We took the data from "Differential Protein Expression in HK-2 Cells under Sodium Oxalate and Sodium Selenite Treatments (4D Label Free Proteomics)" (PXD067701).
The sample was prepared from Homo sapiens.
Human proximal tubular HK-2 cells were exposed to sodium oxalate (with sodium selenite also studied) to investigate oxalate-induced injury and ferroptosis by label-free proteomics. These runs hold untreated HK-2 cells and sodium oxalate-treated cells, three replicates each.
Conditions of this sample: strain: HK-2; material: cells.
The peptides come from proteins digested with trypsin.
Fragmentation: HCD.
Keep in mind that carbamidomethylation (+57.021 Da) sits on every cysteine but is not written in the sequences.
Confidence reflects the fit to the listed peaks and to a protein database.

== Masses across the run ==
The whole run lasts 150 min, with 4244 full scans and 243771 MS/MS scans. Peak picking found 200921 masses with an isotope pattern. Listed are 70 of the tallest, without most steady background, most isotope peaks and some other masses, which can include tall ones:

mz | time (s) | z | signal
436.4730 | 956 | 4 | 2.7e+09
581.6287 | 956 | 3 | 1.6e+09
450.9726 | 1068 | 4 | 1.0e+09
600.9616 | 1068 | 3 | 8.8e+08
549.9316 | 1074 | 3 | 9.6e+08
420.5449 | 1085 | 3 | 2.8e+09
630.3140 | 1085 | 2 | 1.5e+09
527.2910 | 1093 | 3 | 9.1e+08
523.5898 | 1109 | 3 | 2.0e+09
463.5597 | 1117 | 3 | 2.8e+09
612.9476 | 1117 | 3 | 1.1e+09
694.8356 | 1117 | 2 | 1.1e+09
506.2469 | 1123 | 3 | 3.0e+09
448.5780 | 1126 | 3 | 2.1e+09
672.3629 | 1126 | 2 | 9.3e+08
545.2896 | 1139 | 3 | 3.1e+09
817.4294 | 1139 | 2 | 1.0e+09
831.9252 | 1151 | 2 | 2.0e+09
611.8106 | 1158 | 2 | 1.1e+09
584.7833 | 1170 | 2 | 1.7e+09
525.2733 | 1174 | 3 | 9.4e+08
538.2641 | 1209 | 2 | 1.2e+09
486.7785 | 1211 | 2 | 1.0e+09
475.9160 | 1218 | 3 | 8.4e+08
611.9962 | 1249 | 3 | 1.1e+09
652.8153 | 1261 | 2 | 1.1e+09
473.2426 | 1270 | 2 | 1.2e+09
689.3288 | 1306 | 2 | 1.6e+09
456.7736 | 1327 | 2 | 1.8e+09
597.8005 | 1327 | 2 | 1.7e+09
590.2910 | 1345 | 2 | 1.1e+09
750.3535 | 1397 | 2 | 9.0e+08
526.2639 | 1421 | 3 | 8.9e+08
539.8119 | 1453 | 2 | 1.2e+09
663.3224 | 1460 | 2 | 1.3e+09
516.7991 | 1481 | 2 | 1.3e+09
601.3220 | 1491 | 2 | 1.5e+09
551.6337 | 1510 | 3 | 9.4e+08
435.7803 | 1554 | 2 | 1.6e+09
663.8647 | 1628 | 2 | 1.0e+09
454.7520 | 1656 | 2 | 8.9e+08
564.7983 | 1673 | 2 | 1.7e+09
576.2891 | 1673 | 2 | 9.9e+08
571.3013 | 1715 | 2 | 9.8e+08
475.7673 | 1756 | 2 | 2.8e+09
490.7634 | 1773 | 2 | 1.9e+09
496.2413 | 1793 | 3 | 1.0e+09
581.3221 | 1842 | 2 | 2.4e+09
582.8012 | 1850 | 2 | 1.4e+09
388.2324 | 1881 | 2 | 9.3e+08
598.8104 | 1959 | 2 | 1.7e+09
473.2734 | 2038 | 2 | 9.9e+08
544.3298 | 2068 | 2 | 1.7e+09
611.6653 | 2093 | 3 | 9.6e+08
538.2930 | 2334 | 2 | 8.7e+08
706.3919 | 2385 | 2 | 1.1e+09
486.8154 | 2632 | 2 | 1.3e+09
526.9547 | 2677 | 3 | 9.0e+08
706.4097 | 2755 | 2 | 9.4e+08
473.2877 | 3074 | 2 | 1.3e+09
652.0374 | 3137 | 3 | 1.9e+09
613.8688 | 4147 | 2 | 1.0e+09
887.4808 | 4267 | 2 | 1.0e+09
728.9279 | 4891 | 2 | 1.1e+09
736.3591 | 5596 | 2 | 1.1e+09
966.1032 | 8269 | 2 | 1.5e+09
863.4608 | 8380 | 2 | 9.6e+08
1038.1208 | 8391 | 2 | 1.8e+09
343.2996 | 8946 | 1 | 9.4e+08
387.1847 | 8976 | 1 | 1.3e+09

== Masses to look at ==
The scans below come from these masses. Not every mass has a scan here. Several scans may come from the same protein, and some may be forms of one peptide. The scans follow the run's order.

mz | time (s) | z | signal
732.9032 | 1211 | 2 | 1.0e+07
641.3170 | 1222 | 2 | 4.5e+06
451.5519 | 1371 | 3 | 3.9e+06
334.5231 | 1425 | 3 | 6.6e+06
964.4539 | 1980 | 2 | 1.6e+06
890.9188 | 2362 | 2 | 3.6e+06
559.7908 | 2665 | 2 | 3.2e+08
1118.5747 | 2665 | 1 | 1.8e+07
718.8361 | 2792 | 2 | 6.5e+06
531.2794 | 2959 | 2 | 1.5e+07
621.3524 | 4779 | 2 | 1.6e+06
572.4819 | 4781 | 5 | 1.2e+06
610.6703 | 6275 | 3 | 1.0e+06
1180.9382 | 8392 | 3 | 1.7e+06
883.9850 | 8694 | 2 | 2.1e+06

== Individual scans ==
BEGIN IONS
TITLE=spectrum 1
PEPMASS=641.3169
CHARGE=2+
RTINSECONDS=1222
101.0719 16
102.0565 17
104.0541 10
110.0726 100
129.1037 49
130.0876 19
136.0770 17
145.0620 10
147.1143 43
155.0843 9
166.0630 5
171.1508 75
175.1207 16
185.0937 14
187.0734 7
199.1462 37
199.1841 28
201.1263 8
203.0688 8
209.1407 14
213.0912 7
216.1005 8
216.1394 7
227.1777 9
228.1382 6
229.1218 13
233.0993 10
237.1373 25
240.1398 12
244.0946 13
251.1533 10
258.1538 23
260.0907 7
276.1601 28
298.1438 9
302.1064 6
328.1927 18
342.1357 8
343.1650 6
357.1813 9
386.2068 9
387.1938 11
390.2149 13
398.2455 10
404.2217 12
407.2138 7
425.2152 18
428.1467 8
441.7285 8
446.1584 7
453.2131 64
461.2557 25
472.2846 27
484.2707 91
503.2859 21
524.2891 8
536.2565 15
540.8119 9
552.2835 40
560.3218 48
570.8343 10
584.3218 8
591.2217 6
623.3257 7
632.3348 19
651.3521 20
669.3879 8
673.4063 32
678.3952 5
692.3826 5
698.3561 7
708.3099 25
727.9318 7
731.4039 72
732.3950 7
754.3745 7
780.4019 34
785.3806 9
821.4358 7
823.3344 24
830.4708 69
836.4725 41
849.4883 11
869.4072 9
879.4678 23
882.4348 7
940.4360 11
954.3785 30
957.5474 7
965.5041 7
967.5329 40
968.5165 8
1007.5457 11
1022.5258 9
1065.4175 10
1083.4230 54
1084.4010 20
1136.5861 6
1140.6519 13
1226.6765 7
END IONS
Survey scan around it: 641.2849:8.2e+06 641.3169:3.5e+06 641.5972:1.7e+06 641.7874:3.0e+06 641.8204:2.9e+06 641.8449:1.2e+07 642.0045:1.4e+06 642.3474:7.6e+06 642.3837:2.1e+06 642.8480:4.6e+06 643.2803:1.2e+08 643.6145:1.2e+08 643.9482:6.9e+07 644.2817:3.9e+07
Peak identities: {"y1 +R": 175.1207, "y4 +GSA": 390.2149, "y5 +A": 461.2557, "y6 +V": 560.3218, "y7 +I": 673.4063, "y8 +Y": 836.4725, "y9 +E": 965.5041, "y10 +G": 1022.5258, "b2 +SG": 145.0620, "b3 +D": 260.0907, "b5 +GE": 446.1584, "b5-H2O": 428.1467, "imm E": 102.0565, "imm Y": 136.0770}
Sequence: SGDGEYIVAGSAR [90%]

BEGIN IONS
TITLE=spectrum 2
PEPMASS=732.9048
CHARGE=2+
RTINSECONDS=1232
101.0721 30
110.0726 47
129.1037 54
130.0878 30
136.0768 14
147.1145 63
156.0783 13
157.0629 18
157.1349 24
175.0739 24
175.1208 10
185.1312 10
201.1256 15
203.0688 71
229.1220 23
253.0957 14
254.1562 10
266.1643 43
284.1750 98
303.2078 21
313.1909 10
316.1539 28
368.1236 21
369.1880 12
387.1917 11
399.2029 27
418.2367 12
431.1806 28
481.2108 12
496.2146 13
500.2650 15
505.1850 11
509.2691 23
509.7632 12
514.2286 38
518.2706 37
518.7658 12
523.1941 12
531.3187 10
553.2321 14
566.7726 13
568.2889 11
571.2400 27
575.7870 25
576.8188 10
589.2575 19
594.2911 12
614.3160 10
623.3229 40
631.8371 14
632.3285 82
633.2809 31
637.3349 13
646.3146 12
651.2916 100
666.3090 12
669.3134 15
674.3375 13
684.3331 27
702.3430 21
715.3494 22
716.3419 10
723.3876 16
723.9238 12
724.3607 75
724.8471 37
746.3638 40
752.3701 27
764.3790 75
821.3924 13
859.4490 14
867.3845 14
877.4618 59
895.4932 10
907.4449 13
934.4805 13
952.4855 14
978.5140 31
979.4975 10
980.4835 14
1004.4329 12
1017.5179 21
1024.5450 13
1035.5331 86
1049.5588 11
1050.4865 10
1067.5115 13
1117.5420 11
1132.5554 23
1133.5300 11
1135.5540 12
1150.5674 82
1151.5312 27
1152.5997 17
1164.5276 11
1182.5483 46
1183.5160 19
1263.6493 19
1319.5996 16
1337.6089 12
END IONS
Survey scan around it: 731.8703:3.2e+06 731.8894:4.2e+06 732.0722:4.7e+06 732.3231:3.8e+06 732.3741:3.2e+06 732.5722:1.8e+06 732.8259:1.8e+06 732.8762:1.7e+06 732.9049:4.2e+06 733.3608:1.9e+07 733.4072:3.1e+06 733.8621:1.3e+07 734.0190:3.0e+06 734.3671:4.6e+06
Peak identities: {"y1 +K": 147.1145, "y3 +GV": 303.2078, "y4 +D": 418.2367, "y5 +I": 531.3187, "y8 +NHI": 895.4932, "y9 +E": 1024.5450, "y10 +Q": 1152.5997, "y10++": 576.8188, "b2 +AL": 185.1312, "b3 +Q": 313.1909, "b6 +QEN": 684.3331, "b7 +H": 821.3924, "b8 +I": 934.4805, "y1-H2O": 129.1037, "y1-NH3": 130.0878, "y10-NH3": 1135.5540, "y10-NH3++": 568.2889, "y11-NH3": 1263.6493, "y11-H2O++": 631.8371, "y11-NH3++": 632.3285, "b6-H2O": 666.3090, "a2": 157.1349, "imm Q": 101.0721, "imm H": 110.0726}
Sequence: ALQQENHIIDGVK [99%]

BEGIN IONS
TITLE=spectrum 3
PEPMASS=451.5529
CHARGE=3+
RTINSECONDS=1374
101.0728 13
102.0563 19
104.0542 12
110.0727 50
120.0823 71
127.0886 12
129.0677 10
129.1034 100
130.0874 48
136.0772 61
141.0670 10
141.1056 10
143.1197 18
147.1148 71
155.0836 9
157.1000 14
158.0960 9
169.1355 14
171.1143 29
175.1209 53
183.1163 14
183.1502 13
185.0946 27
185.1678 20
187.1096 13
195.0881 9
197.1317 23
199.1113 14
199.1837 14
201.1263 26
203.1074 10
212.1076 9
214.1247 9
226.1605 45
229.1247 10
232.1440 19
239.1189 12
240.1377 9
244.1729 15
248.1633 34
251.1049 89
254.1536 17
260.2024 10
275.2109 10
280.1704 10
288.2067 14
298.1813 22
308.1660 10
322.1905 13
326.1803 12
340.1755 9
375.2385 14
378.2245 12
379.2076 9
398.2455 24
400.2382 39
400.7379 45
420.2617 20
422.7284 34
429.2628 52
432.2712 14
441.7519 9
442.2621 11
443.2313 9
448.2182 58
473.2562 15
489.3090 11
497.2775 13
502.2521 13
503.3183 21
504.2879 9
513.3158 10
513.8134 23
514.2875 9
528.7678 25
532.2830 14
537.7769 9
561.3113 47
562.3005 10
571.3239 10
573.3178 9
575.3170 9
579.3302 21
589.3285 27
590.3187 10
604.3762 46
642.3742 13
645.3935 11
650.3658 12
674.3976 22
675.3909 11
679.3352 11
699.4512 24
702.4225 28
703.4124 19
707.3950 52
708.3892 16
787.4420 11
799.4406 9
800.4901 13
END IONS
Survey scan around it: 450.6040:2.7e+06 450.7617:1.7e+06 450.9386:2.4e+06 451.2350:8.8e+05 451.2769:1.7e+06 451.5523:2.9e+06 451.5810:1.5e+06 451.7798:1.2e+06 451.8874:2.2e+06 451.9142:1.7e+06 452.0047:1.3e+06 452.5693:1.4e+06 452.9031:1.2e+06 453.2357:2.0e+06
Peak identities: {"y1 +R": 175.1209, "y2 +I": 288.2067, "y3 +S": 375.2385, "y5 +GF": 579.3302, "y6 +A": 650.3658, "y7 +G": 707.3950, "y8++ +H": 422.7284, "y9++ +T": 473.2562, "y10++ +E": 537.7769, "y1-NH3": 158.0960, "y5-NH3": 562.3005, "y10-H2O++": 528.7678, "a2": 251.1049, "imm E": 102.0563, "imm H": 110.0727, "imm F": 120.0823, "imm Y": 136.0772}
Sequence: DYETHGAGFSIR [99%]

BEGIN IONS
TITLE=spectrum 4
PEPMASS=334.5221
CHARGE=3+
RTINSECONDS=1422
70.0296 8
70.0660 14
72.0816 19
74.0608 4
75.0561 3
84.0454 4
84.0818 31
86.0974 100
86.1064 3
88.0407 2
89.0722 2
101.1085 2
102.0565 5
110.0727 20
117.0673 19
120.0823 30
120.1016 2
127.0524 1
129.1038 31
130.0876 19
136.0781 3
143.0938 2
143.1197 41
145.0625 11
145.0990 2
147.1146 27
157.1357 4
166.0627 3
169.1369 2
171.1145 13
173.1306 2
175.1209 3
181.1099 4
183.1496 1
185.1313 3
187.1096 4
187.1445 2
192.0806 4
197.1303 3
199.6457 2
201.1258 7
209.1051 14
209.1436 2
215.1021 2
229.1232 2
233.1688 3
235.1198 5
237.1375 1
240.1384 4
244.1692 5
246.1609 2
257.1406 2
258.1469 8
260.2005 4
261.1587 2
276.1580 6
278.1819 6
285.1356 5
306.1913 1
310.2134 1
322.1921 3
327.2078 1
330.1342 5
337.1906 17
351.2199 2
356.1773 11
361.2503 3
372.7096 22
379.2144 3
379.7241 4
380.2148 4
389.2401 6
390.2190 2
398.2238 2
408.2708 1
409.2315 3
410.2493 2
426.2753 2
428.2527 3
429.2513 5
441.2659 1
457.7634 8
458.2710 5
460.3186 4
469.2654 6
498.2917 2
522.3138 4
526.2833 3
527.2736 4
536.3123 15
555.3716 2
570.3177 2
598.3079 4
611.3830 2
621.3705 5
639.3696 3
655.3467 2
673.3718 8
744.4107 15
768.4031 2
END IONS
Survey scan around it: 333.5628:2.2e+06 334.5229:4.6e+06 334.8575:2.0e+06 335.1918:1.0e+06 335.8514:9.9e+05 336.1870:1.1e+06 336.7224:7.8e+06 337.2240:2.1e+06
Peak identities: {"y1 +K": 147.1146, "y1++": 74.0608, "y2 +E": 276.1580, "y3 +L": 389.2401, "y4 +F": 536.3123, "y5 +H": 673.3718, "y5++": 337.1906, "y6 +A": 744.4107, "y6++": 372.7096, "y7++ +I": 429.2513, "y8++ +G": 457.7634, "b2 +SG": 145.0625, "b3 +I": 258.1469, "y1-H2O": 129.1038, "y1-NH3": 130.0876, "b2-H2O": 127.0524, "b3-H2O": 240.1384, "a2": 117.0673, "int. GI-CO": 143.1197, "int. IA-CO": 157.1357, "int. GI": 171.1145, "int. AH-CO": 181.1099, "int. IA": 185.1313, "int. AH": 209.1051, "int. HF-CO": 257.1406, "int. HF": 285.1356, "int. IAH": 322.1921, "int. AHF": 356.1773, "int. GIAH": 379.2144, "int. HFL": 398.2238, "imm E-H2O": 84.0454, "imm K-NH3": 84.0818, "imm L/I": 86.0974, "imm K": 101.1085, "imm E": 102.0565, "imm H": 110.0727, "imm F": 120.0823}
Sequence: SGIAHFLEK [99%]

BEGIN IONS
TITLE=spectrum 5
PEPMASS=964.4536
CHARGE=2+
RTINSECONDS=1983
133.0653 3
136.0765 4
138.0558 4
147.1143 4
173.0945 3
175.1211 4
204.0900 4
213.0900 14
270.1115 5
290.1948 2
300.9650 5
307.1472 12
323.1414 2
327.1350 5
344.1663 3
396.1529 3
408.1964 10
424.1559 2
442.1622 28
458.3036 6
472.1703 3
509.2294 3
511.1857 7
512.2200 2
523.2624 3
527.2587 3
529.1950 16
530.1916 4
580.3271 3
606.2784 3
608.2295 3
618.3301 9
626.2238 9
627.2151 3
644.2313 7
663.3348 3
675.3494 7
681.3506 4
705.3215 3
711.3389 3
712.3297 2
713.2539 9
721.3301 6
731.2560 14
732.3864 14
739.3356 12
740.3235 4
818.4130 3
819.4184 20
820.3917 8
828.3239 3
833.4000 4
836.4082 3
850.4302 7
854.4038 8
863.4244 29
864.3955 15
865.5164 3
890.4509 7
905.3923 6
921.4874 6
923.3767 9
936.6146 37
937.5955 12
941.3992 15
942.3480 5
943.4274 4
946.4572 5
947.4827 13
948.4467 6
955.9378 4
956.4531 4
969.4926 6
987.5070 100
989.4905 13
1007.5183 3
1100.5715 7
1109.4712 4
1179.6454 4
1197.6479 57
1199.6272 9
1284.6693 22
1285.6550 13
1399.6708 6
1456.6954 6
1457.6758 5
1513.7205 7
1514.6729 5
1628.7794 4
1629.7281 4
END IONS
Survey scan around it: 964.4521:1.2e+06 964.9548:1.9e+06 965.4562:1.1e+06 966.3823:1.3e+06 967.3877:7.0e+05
Peak identities: {"y1 +K": 147.1143, "y2 +C": 307.1472, "y3 +T": 408.1964, "y5 +PL": 618.3301, "y6 +G": 675.3494, "y7 +G": 732.3864, "y8 +S": 819.4184, "y9 +A": 890.4509, "y10 +P": 987.5070, "y11 +L": 1100.5715, "y12 +P": 1197.6479, "y13 +S": 1284.6693, "y14 +D": 1399.6708, "y15 +G": 1456.6954, "y16 +G": 1513.7205, "y17 +D": 1628.7794, "y18++ +P": 863.4244, "b5": 472.1703, "b6 +G": 529.1950, "b7 +D": 644.2313, "b8 +S": 731.2560, "b9 +P": 828.3239, "b10 +L": 941.3992, "b12 +PA": 1109.4712, "y10-H2O": 969.4926, "y12-H2O": 1179.6454, "y18-H2O++": 854.4038, "b6-H2O": 511.1857, "b7-H2O": 626.2238, "b8-H2O": 713.2539, "b10-H2O": 923.3767, "precursor-NH3++": 955.9378, "int. DP": 213.0900, "int. PDG": 270.1115, "int. PDGG": 327.1350, "int. PDGGD": 442.1622}
Sequence: SDPDGGDSPLPASGGPLTCK [99%]

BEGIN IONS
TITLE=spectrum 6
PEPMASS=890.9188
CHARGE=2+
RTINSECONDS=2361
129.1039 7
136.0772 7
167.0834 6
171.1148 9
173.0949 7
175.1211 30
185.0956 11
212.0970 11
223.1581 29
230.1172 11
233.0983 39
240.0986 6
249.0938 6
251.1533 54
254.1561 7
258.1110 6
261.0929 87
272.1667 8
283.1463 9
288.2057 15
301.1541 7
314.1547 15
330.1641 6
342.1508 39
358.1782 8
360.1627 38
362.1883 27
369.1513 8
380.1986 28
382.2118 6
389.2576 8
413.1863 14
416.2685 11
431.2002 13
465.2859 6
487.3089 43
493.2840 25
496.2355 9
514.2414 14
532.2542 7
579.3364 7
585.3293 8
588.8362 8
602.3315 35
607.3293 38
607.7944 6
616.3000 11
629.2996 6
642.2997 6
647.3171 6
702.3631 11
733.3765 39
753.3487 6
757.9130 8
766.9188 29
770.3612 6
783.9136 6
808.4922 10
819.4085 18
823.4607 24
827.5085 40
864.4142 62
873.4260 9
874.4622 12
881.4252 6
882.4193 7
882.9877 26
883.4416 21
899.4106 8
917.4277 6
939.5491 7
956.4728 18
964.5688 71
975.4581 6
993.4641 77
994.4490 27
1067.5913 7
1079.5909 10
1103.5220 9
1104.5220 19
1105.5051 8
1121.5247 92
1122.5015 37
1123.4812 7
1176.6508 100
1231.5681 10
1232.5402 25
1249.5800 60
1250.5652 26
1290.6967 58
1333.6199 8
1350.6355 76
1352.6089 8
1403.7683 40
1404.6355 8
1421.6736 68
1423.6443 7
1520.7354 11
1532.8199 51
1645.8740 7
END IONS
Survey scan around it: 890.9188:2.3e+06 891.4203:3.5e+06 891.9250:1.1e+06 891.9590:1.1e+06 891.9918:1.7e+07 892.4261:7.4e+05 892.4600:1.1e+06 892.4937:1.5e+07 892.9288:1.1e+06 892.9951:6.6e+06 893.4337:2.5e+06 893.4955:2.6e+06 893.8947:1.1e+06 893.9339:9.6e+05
Peak identities: {"y1 +R": 175.1211, "y2 +L": 288.2057, "y3 +Q": 416.2685, "y4 +A": 487.3089, "y5 +D": 602.3315, "y6 +M": 733.3765, "y7 +M": 864.4142, "y8 +E": 993.4641, "y9 +Q": 1121.5247, "y10 +Q": 1249.5800, "y11 +T": 1350.6355, "y12 +A": 1421.6736, "y13 +V": 1520.7354, "b2 +EM": 261.0929, "b3 +V": 360.1627, "b4 +A": 431.2002, "b5 +T": 532.2542, "y8-H2O": 975.4581, "y10-H2O": 1231.5681, "y12-NH3": 1404.6355, "b3-H2O": 342.1508, "b4-H2O": 413.1863, "b5-H2O": 514.2414, "b6-H2O": 642.2997, "b7-H2O": 770.3612, "b8-H2O": 899.4106, "a2": 233.0983, "int. VA": 171.1148, "int. AT": 173.0949, "int. TQ": 230.1172, "int. QE-H2O": 240.0986, "int. QE": 258.1110, "int. ATQ": 301.1541, "int. TQQ": 358.1782}
Sequence: EMVATQQEMMDAQLR [99%]

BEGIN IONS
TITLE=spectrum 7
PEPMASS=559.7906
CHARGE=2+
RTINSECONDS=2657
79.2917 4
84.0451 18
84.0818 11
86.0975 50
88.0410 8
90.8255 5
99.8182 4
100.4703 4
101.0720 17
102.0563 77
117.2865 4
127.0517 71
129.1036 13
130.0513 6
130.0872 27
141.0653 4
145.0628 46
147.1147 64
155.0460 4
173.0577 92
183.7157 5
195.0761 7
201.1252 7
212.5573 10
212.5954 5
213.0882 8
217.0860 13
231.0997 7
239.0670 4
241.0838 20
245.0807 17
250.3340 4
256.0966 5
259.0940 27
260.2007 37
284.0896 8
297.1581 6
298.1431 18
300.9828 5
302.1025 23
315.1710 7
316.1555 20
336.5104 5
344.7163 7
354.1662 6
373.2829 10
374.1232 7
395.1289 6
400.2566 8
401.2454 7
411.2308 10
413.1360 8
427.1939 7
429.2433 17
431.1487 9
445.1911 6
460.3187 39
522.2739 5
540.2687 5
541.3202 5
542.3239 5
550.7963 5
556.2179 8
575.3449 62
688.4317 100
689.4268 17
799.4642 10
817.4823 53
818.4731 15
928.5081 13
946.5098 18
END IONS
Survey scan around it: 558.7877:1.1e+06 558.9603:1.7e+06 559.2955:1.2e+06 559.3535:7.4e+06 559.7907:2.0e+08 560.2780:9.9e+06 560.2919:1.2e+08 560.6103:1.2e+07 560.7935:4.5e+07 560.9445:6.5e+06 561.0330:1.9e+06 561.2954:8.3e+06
Peak identities: {"y1 +K": 147.1147, "y2 +I": 260.2007, "y3 +L": 373.2829, "y4 +S": 460.3187, "y5 +D": 575.3449, "y6 +L": 688.4317, "y6++": 344.7163, "y7 +E": 817.4823, "y8 +E": 946.5098, "b2 +GD": 173.0577, "b3 +E": 302.1025, "b4 +E": 431.1487, "y1-H2O": 129.1036, "y1-NH3": 130.0872, "y7-H2O": 799.4642, "y8-H2O": 928.5081, "y9-H2O++": 522.2739, "b2-H2O": 155.0460, "b3-H2O": 284.0896, "b4-H2O": 413.1360, "a2": 145.0628, "int. SL": 201.1252, "int. DE-CO": 217.0860, "int. EE-CO": 231.0997, "int. EE-H2O": 241.0838, "int. DE": 245.0807, "int. EE": 259.0940, "int. LDS-H2O": 298.1431, "int. LDS": 316.1555, "int. DEE": 374.1232, "imm E-H2O": 84.0451, "imm K-NH3": 84.0818, "imm L/I": 86.0975, "imm D": 88.0410, "imm E": 102.0563}
Sequence: GDEELDSLIK [99%]

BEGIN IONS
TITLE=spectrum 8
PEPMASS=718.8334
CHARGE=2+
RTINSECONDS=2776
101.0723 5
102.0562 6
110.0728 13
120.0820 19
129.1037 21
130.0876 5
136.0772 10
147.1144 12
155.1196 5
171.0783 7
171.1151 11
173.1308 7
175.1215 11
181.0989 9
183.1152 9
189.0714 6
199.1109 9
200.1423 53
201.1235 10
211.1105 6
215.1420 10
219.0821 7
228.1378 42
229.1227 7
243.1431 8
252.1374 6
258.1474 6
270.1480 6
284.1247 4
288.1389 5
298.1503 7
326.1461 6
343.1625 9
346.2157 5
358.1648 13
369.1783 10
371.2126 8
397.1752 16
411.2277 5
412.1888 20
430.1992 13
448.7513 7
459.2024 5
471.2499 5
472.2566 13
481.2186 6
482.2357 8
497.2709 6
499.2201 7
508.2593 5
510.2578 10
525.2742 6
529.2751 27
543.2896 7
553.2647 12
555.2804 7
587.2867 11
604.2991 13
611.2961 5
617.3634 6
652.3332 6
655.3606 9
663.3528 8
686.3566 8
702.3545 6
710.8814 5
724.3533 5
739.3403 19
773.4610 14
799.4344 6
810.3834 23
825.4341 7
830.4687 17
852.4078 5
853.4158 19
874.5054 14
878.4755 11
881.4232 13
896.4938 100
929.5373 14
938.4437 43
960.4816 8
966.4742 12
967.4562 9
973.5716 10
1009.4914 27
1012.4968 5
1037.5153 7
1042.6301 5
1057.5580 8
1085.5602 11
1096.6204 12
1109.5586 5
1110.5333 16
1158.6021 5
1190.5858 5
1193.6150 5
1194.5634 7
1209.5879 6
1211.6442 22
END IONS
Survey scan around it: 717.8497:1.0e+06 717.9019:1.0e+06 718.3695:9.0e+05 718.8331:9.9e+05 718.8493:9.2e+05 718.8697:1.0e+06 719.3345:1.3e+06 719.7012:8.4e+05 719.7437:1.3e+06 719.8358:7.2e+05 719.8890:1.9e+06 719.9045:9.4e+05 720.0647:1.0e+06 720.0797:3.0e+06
Peak identities: {"y1 +R": 175.1215, "y4 +ACF": 553.2647, "y5 +W": 739.3403, "y6 +A": 810.3834, "y7 +A": 881.4232, "y8 +G": 938.4437, "y9 +A": 1009.4914, "y10 +T": 1110.5333, "y11++ +P": 604.2991, "b6": 499.2201, "imm F": 120.0820}
Sequence: GGDPTAGAAWACFR [99%]

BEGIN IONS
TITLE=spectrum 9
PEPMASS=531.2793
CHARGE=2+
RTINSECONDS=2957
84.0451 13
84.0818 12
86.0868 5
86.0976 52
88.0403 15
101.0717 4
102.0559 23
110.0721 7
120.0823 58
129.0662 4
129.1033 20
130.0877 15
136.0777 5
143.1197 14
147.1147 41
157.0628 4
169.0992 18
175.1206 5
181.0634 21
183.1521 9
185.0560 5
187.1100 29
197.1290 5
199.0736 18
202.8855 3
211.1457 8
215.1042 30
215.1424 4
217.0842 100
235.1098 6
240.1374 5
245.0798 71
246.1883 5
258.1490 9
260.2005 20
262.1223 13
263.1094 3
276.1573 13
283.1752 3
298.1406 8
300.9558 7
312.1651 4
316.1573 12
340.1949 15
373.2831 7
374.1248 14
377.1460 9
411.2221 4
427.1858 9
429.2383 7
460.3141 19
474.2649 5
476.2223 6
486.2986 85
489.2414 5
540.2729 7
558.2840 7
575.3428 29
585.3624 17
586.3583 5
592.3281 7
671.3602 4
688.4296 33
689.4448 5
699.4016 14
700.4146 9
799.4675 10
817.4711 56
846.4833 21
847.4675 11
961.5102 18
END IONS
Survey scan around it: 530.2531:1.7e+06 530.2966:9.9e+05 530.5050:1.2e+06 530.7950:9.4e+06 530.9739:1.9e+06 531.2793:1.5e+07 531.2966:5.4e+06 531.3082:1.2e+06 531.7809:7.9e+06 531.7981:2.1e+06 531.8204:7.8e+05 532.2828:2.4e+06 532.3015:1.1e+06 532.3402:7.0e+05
Compared with scan 7, this peptide measures about 57.02 Da lighter. The peaks in common include that scan's y1, y2, y3, y4, y5, y6 and y7. Moved by the same mass: that scan's b3 to 245.0798 (b2 here), b4 to 374.1248 (b3 here).
Peak identities: {"y1 +K": 147.1147, "y2 +I": 260.2005, "y3 +L": 373.2831, "y4 +S": 460.3141, "y5 +D": 575.3428, "y6 +L": 688.4296, "y7 +E": 817.4711, "b2 +DE": 245.0798, "b3 +E": 374.1248, "y1-H2O": 129.1033, "y1-NH3": 130.0877, "y7-H2O": 799.4675, "a1": 88.0403, "a2": 217.0842, "int. LDSL": 429.2383, "imm E-H2O": 84.0451, "imm K-NH3": 84.0818, "imm L/I": 86.0976, "imm E": 102.0559}
Sequence: DEELDSLIK [99%]

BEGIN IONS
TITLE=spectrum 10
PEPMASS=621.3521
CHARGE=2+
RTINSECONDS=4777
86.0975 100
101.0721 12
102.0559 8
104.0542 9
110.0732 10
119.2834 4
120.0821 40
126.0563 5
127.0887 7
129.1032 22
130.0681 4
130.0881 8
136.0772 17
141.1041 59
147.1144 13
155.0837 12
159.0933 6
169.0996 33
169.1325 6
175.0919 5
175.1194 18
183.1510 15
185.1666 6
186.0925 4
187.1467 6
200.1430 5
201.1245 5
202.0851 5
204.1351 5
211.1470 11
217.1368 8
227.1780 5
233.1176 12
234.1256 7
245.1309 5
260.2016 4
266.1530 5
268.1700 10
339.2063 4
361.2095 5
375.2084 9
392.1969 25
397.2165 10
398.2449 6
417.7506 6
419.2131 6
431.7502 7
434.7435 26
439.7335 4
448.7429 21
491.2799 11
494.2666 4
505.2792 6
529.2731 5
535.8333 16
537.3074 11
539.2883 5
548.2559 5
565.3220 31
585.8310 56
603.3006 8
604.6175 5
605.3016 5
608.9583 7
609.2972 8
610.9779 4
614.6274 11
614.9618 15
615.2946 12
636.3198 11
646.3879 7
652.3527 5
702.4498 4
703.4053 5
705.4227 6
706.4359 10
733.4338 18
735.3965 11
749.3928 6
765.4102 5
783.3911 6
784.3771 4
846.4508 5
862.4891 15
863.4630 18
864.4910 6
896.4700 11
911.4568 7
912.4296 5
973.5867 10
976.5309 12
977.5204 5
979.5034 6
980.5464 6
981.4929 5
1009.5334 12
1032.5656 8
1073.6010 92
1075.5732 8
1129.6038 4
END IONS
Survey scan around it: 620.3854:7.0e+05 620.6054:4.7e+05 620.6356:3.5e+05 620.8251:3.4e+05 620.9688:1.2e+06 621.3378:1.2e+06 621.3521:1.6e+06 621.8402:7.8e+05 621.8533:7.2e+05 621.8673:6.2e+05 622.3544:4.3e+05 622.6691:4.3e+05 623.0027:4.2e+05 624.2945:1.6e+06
Peak identities: {"y1 +R": 175.1194, "y4 +QWF": 636.3198, "y5 +V": 735.3965, "y6 +Q": 863.4630, "y7 +L": 976.5309, "y8 +P": 1073.6010, "y8++": 537.3074, "y9++ +P": 585.8310, "b2 +AP": 169.0996, "b3 +P": 266.1530, "y6-NH3": 846.4508, "a2": 141.1041, "int. PLQ": 339.2063, "imm L/I": 86.0975, "imm Q": 101.0721, "imm F": 120.0821, "imm W": 159.0933}
Sequence: APPLQVQWFR [99%]

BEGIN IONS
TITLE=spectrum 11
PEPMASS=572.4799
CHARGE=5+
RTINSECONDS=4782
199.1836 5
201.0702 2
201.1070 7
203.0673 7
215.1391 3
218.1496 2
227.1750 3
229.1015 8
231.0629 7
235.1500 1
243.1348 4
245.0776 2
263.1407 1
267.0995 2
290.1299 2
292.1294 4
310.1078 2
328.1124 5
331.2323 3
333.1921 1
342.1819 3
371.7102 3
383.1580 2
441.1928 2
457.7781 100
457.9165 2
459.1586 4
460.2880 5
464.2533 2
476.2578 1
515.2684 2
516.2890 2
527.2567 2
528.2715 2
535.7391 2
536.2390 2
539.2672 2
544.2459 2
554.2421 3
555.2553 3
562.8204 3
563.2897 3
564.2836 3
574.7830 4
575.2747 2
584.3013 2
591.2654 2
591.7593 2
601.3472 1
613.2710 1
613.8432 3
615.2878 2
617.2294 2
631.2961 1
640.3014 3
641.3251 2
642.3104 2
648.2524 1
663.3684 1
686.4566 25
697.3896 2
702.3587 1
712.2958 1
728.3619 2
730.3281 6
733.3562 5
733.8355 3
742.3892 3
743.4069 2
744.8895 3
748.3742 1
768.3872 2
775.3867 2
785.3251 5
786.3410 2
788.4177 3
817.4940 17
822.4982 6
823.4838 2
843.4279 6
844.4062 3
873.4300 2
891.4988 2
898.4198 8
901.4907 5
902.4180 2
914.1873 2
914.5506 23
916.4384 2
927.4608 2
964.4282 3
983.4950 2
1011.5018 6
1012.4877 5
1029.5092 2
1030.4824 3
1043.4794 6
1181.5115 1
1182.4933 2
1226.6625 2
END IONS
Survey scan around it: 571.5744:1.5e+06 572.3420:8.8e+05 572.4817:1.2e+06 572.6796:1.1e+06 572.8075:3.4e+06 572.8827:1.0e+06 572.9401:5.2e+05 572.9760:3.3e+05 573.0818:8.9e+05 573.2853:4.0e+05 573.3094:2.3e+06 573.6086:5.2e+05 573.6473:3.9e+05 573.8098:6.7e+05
Peak identities: {"y2 +WK": 333.1921, "y5 +GDH": 642.3104, "y8 +GHQ": 964.4282, "y9++ +I": 539.2672, "y10++ +A": 574.7830, "y11++ +M": 640.3014, "y12++ +W": 733.3562, "b2 +YQ": 292.1294, "b9": 1181.5115, "b9++": 591.2654, "y11-H2O++": 631.2961}
Sequence: YQKPEEYDQLVWMAIGHQGDHWK [90%]

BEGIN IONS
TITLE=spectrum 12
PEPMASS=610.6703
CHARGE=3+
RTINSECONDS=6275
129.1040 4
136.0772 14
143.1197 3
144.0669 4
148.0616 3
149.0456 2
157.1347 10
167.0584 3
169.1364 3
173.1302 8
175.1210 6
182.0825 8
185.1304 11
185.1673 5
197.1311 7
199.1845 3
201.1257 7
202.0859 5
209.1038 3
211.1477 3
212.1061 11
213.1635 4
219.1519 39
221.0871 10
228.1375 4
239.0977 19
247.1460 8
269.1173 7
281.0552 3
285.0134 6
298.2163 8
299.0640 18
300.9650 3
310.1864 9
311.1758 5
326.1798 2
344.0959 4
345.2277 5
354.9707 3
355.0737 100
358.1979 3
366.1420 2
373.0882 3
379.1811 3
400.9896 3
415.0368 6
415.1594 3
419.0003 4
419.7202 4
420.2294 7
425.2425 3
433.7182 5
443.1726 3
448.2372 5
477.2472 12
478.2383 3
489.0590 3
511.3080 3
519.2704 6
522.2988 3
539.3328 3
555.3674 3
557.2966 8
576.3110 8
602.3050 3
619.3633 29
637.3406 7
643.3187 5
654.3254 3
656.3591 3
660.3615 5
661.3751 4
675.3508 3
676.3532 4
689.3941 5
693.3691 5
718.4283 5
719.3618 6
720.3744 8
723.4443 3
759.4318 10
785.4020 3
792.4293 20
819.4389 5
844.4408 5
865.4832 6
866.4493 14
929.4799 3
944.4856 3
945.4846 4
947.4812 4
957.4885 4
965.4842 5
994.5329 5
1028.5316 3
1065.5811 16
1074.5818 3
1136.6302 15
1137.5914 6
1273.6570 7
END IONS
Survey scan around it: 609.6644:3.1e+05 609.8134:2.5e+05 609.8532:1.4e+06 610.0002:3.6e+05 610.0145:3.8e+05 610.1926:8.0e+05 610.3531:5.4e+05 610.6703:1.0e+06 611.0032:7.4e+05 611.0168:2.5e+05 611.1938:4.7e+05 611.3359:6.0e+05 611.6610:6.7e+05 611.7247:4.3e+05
Peak identities: {"y1 +R": 175.1210, "y4 +SFL": 522.2988, "y5 +P": 619.3633, "y5++": 310.1864, "y6 +V": 718.4283, "y7 +F": 865.4832, "y8 +E": 994.5329, "y9 +A": 1065.5811, "y10 +A": 1136.6302, "y11 +H": 1273.6570, "y11++": 637.3406, "y14++ +PNV": 792.4293, "b2 +FV": 247.1460, "b9": 965.4842, "b6-H2O": 676.3532, "b9-H2O": 947.4812, "b15-H2O++": 819.4389, "a2": 219.1519, "int. VPN": 311.1758, "int. PNVHA": 519.2704}
Sequence: FVPNVHAAEFVPSFLR [99%]

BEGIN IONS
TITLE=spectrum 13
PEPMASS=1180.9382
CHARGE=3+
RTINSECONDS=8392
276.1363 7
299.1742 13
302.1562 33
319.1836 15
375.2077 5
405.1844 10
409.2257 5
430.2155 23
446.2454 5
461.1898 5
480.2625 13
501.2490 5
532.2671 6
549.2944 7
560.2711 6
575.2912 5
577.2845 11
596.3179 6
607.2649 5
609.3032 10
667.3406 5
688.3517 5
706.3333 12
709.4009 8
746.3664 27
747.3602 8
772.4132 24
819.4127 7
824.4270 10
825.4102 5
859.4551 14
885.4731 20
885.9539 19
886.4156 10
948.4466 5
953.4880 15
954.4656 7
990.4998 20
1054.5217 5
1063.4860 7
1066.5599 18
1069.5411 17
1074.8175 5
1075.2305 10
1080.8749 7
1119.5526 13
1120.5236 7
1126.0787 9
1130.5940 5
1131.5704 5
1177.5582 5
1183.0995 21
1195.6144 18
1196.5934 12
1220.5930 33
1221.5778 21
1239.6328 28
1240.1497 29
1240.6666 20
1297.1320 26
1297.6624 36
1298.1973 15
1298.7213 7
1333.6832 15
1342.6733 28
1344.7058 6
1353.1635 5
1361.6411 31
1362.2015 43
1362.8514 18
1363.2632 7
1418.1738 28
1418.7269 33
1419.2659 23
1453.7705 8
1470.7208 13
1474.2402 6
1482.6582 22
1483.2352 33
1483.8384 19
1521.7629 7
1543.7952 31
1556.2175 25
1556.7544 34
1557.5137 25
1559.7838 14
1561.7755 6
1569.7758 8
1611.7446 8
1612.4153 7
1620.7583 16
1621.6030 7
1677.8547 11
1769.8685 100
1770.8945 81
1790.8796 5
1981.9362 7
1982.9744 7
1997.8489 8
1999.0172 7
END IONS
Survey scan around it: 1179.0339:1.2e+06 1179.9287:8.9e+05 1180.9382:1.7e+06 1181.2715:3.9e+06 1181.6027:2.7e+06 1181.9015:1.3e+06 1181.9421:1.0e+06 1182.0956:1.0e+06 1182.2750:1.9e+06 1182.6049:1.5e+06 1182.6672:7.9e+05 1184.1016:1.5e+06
Peak identities: {"y3 +AYR": 409.2257, "y4 +A": 480.2625, "y5 +E": 609.3032, "y6 +H": 746.3664, "y7 +I": 859.4551, "y8 +M": 990.4998, "y9 +E": 1119.5526, "y9++": 560.2711, "y10 +T": 1220.5930, "y11 +L": 1333.6832, "y11++": 667.3406, "y13 +PL": 1543.7952, "y13++": 772.4132, "y15 +PE": 1769.8685, "y15++": 885.4731, "y17 +PD": 1981.9362, "y18++ +R": 1069.5411, "y19++ +L": 1126.0787, "y20++ +N": 1183.0995, "y21++ +L": 1239.6328, "y22++ +D": 1297.1320, "b3 +MAV": 302.1562, "b4 +Q": 430.2155, "b5 +F": 577.2845, "b6 +E": 706.3333, "b7 +L": 819.4127, "b8 +E": 948.4466, "b9 +D": 1063.4860, "b13": 1559.7838, "y23-NH3++": 1353.1635, "y25-NH3++": 1474.2402, "precursor++": 1770.8945, "int. AVQ": 299.1742, "int. VQF": 375.2077, "int. AVQF": 446.2454}
Sequence: MAVQFELEDLNLRPDPEPLLTEMIHEAAYR [99%]

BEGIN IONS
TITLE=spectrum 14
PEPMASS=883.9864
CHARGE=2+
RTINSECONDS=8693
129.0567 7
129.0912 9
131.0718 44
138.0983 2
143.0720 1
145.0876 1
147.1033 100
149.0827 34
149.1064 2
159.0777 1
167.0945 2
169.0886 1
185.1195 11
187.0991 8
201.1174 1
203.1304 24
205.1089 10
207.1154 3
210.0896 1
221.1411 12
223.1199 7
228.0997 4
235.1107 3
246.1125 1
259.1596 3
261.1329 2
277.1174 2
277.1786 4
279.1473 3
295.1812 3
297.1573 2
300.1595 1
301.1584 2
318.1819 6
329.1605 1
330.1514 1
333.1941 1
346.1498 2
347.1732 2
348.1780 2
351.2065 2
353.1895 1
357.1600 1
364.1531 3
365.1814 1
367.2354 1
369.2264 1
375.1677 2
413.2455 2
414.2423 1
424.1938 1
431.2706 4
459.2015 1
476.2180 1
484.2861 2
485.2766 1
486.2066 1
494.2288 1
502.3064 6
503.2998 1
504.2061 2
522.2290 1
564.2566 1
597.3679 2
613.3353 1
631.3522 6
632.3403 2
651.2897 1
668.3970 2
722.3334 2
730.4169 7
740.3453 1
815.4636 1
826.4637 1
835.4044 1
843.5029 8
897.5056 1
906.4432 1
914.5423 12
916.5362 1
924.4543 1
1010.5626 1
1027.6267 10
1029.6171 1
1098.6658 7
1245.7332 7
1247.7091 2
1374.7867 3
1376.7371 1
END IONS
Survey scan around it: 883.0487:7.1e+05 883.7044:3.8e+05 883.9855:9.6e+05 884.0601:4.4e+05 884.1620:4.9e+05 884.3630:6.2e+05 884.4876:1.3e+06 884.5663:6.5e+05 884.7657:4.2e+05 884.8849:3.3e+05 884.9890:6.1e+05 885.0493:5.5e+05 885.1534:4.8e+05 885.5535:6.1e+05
Peak identities: {"y3 +NGK": 318.1819, "y4 +L": 431.2706, "y5 +A": 502.3064, "y6 +E": 631.3522, "y7 +V": 730.4169, "y8 +I": 843.5029, "y9 +A": 914.5423, "y10 +L": 1027.6267, "y11 +A": 1098.6658, "y12 +F": 1245.7332, "y13 +E": 1374.7867, "b2 +GT": 159.0777, "b3 +S": 246.1125, "b5 +FE": 522.2290, "b7 +FA": 740.3453, "b9 +LA": 924.4543, "y3-NH3": 301.1584, "y4-NH3": 414.2423, "y5-NH3": 485.2766, "y6-H2O": 613.3353, "y8-NH3": 826.4637, "y8-H2O++": 413.2455, "y9-NH3": 897.5056, "b3-H2O": 228.0997, "b4-H2O": 375.1677, "b5-H2O": 504.2061, "b6-H2O": 651.2897, "b7-H2O": 722.3334, "b8-H2O": 835.4044, "b9-H2O": 906.4432, "a5": 494.2288, "int. VEA": 300.1595, "int. SFE": 364.1531, "int. FEF": 424.1938}
Sequence: GTSFEFALAIVEALNGK [99%]

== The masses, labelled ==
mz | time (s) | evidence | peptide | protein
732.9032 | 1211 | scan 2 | ALQQENHIIDGVK | SLIRP
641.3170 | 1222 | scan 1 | SGDGEYIVAGSAR | RBBP5
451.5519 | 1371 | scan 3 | DYETHGAGFSIR | NRP1
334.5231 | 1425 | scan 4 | SGIAHFLEK | PMPCA
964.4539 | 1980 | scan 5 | SDPDGGDSPLPASGGPLTCK | ZNF687
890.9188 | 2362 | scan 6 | EMVATQQEMMDAQLR | NDUFB7
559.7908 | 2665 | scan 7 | GDEELDSLIK | H2AZ1 (or a close relative)
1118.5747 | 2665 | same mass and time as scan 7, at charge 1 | GDEELDSLIK | H2AZ1 (or a close relative)
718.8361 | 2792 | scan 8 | GGDPTAGAAWACFR | IBA57
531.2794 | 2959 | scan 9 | DEELDSLIK | H2AZ1 (or a close relative)
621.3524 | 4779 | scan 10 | APPLQVQWFR | PALLD
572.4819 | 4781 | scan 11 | YQKPEEYDQLVWMAIGHQGDHWK | NRP1
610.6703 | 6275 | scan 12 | FVPNVHAAEFVPSFLR | GSPT1 (or a close relative)
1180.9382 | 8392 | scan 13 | MAVQFELEDLNLRPDPEPLLTEMIHEAAYR | PMPCA
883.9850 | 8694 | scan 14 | GTSFEFALAIVEALNGK | PARK7

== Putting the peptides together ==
- Scans 3 and 11: 2 peptides of Neuropilin-1 (NRP1, O14786). These scans cover residues 126-137 and 742-764 of its 923 residues.
- Scans 4 and 13: 2 peptides of Mitochondrial-processing peptidase subunit alpha (PMPCA, Q10713). These scans cover residues 106-114 and 186-215 of its 525 residues.
- Scans 7 and 9: 2 peptides of Histone H2A.Z (H2AZ1, P0C0S5). These scans cover residues 93-102 of its 128 residues. Each could also come from a close relative.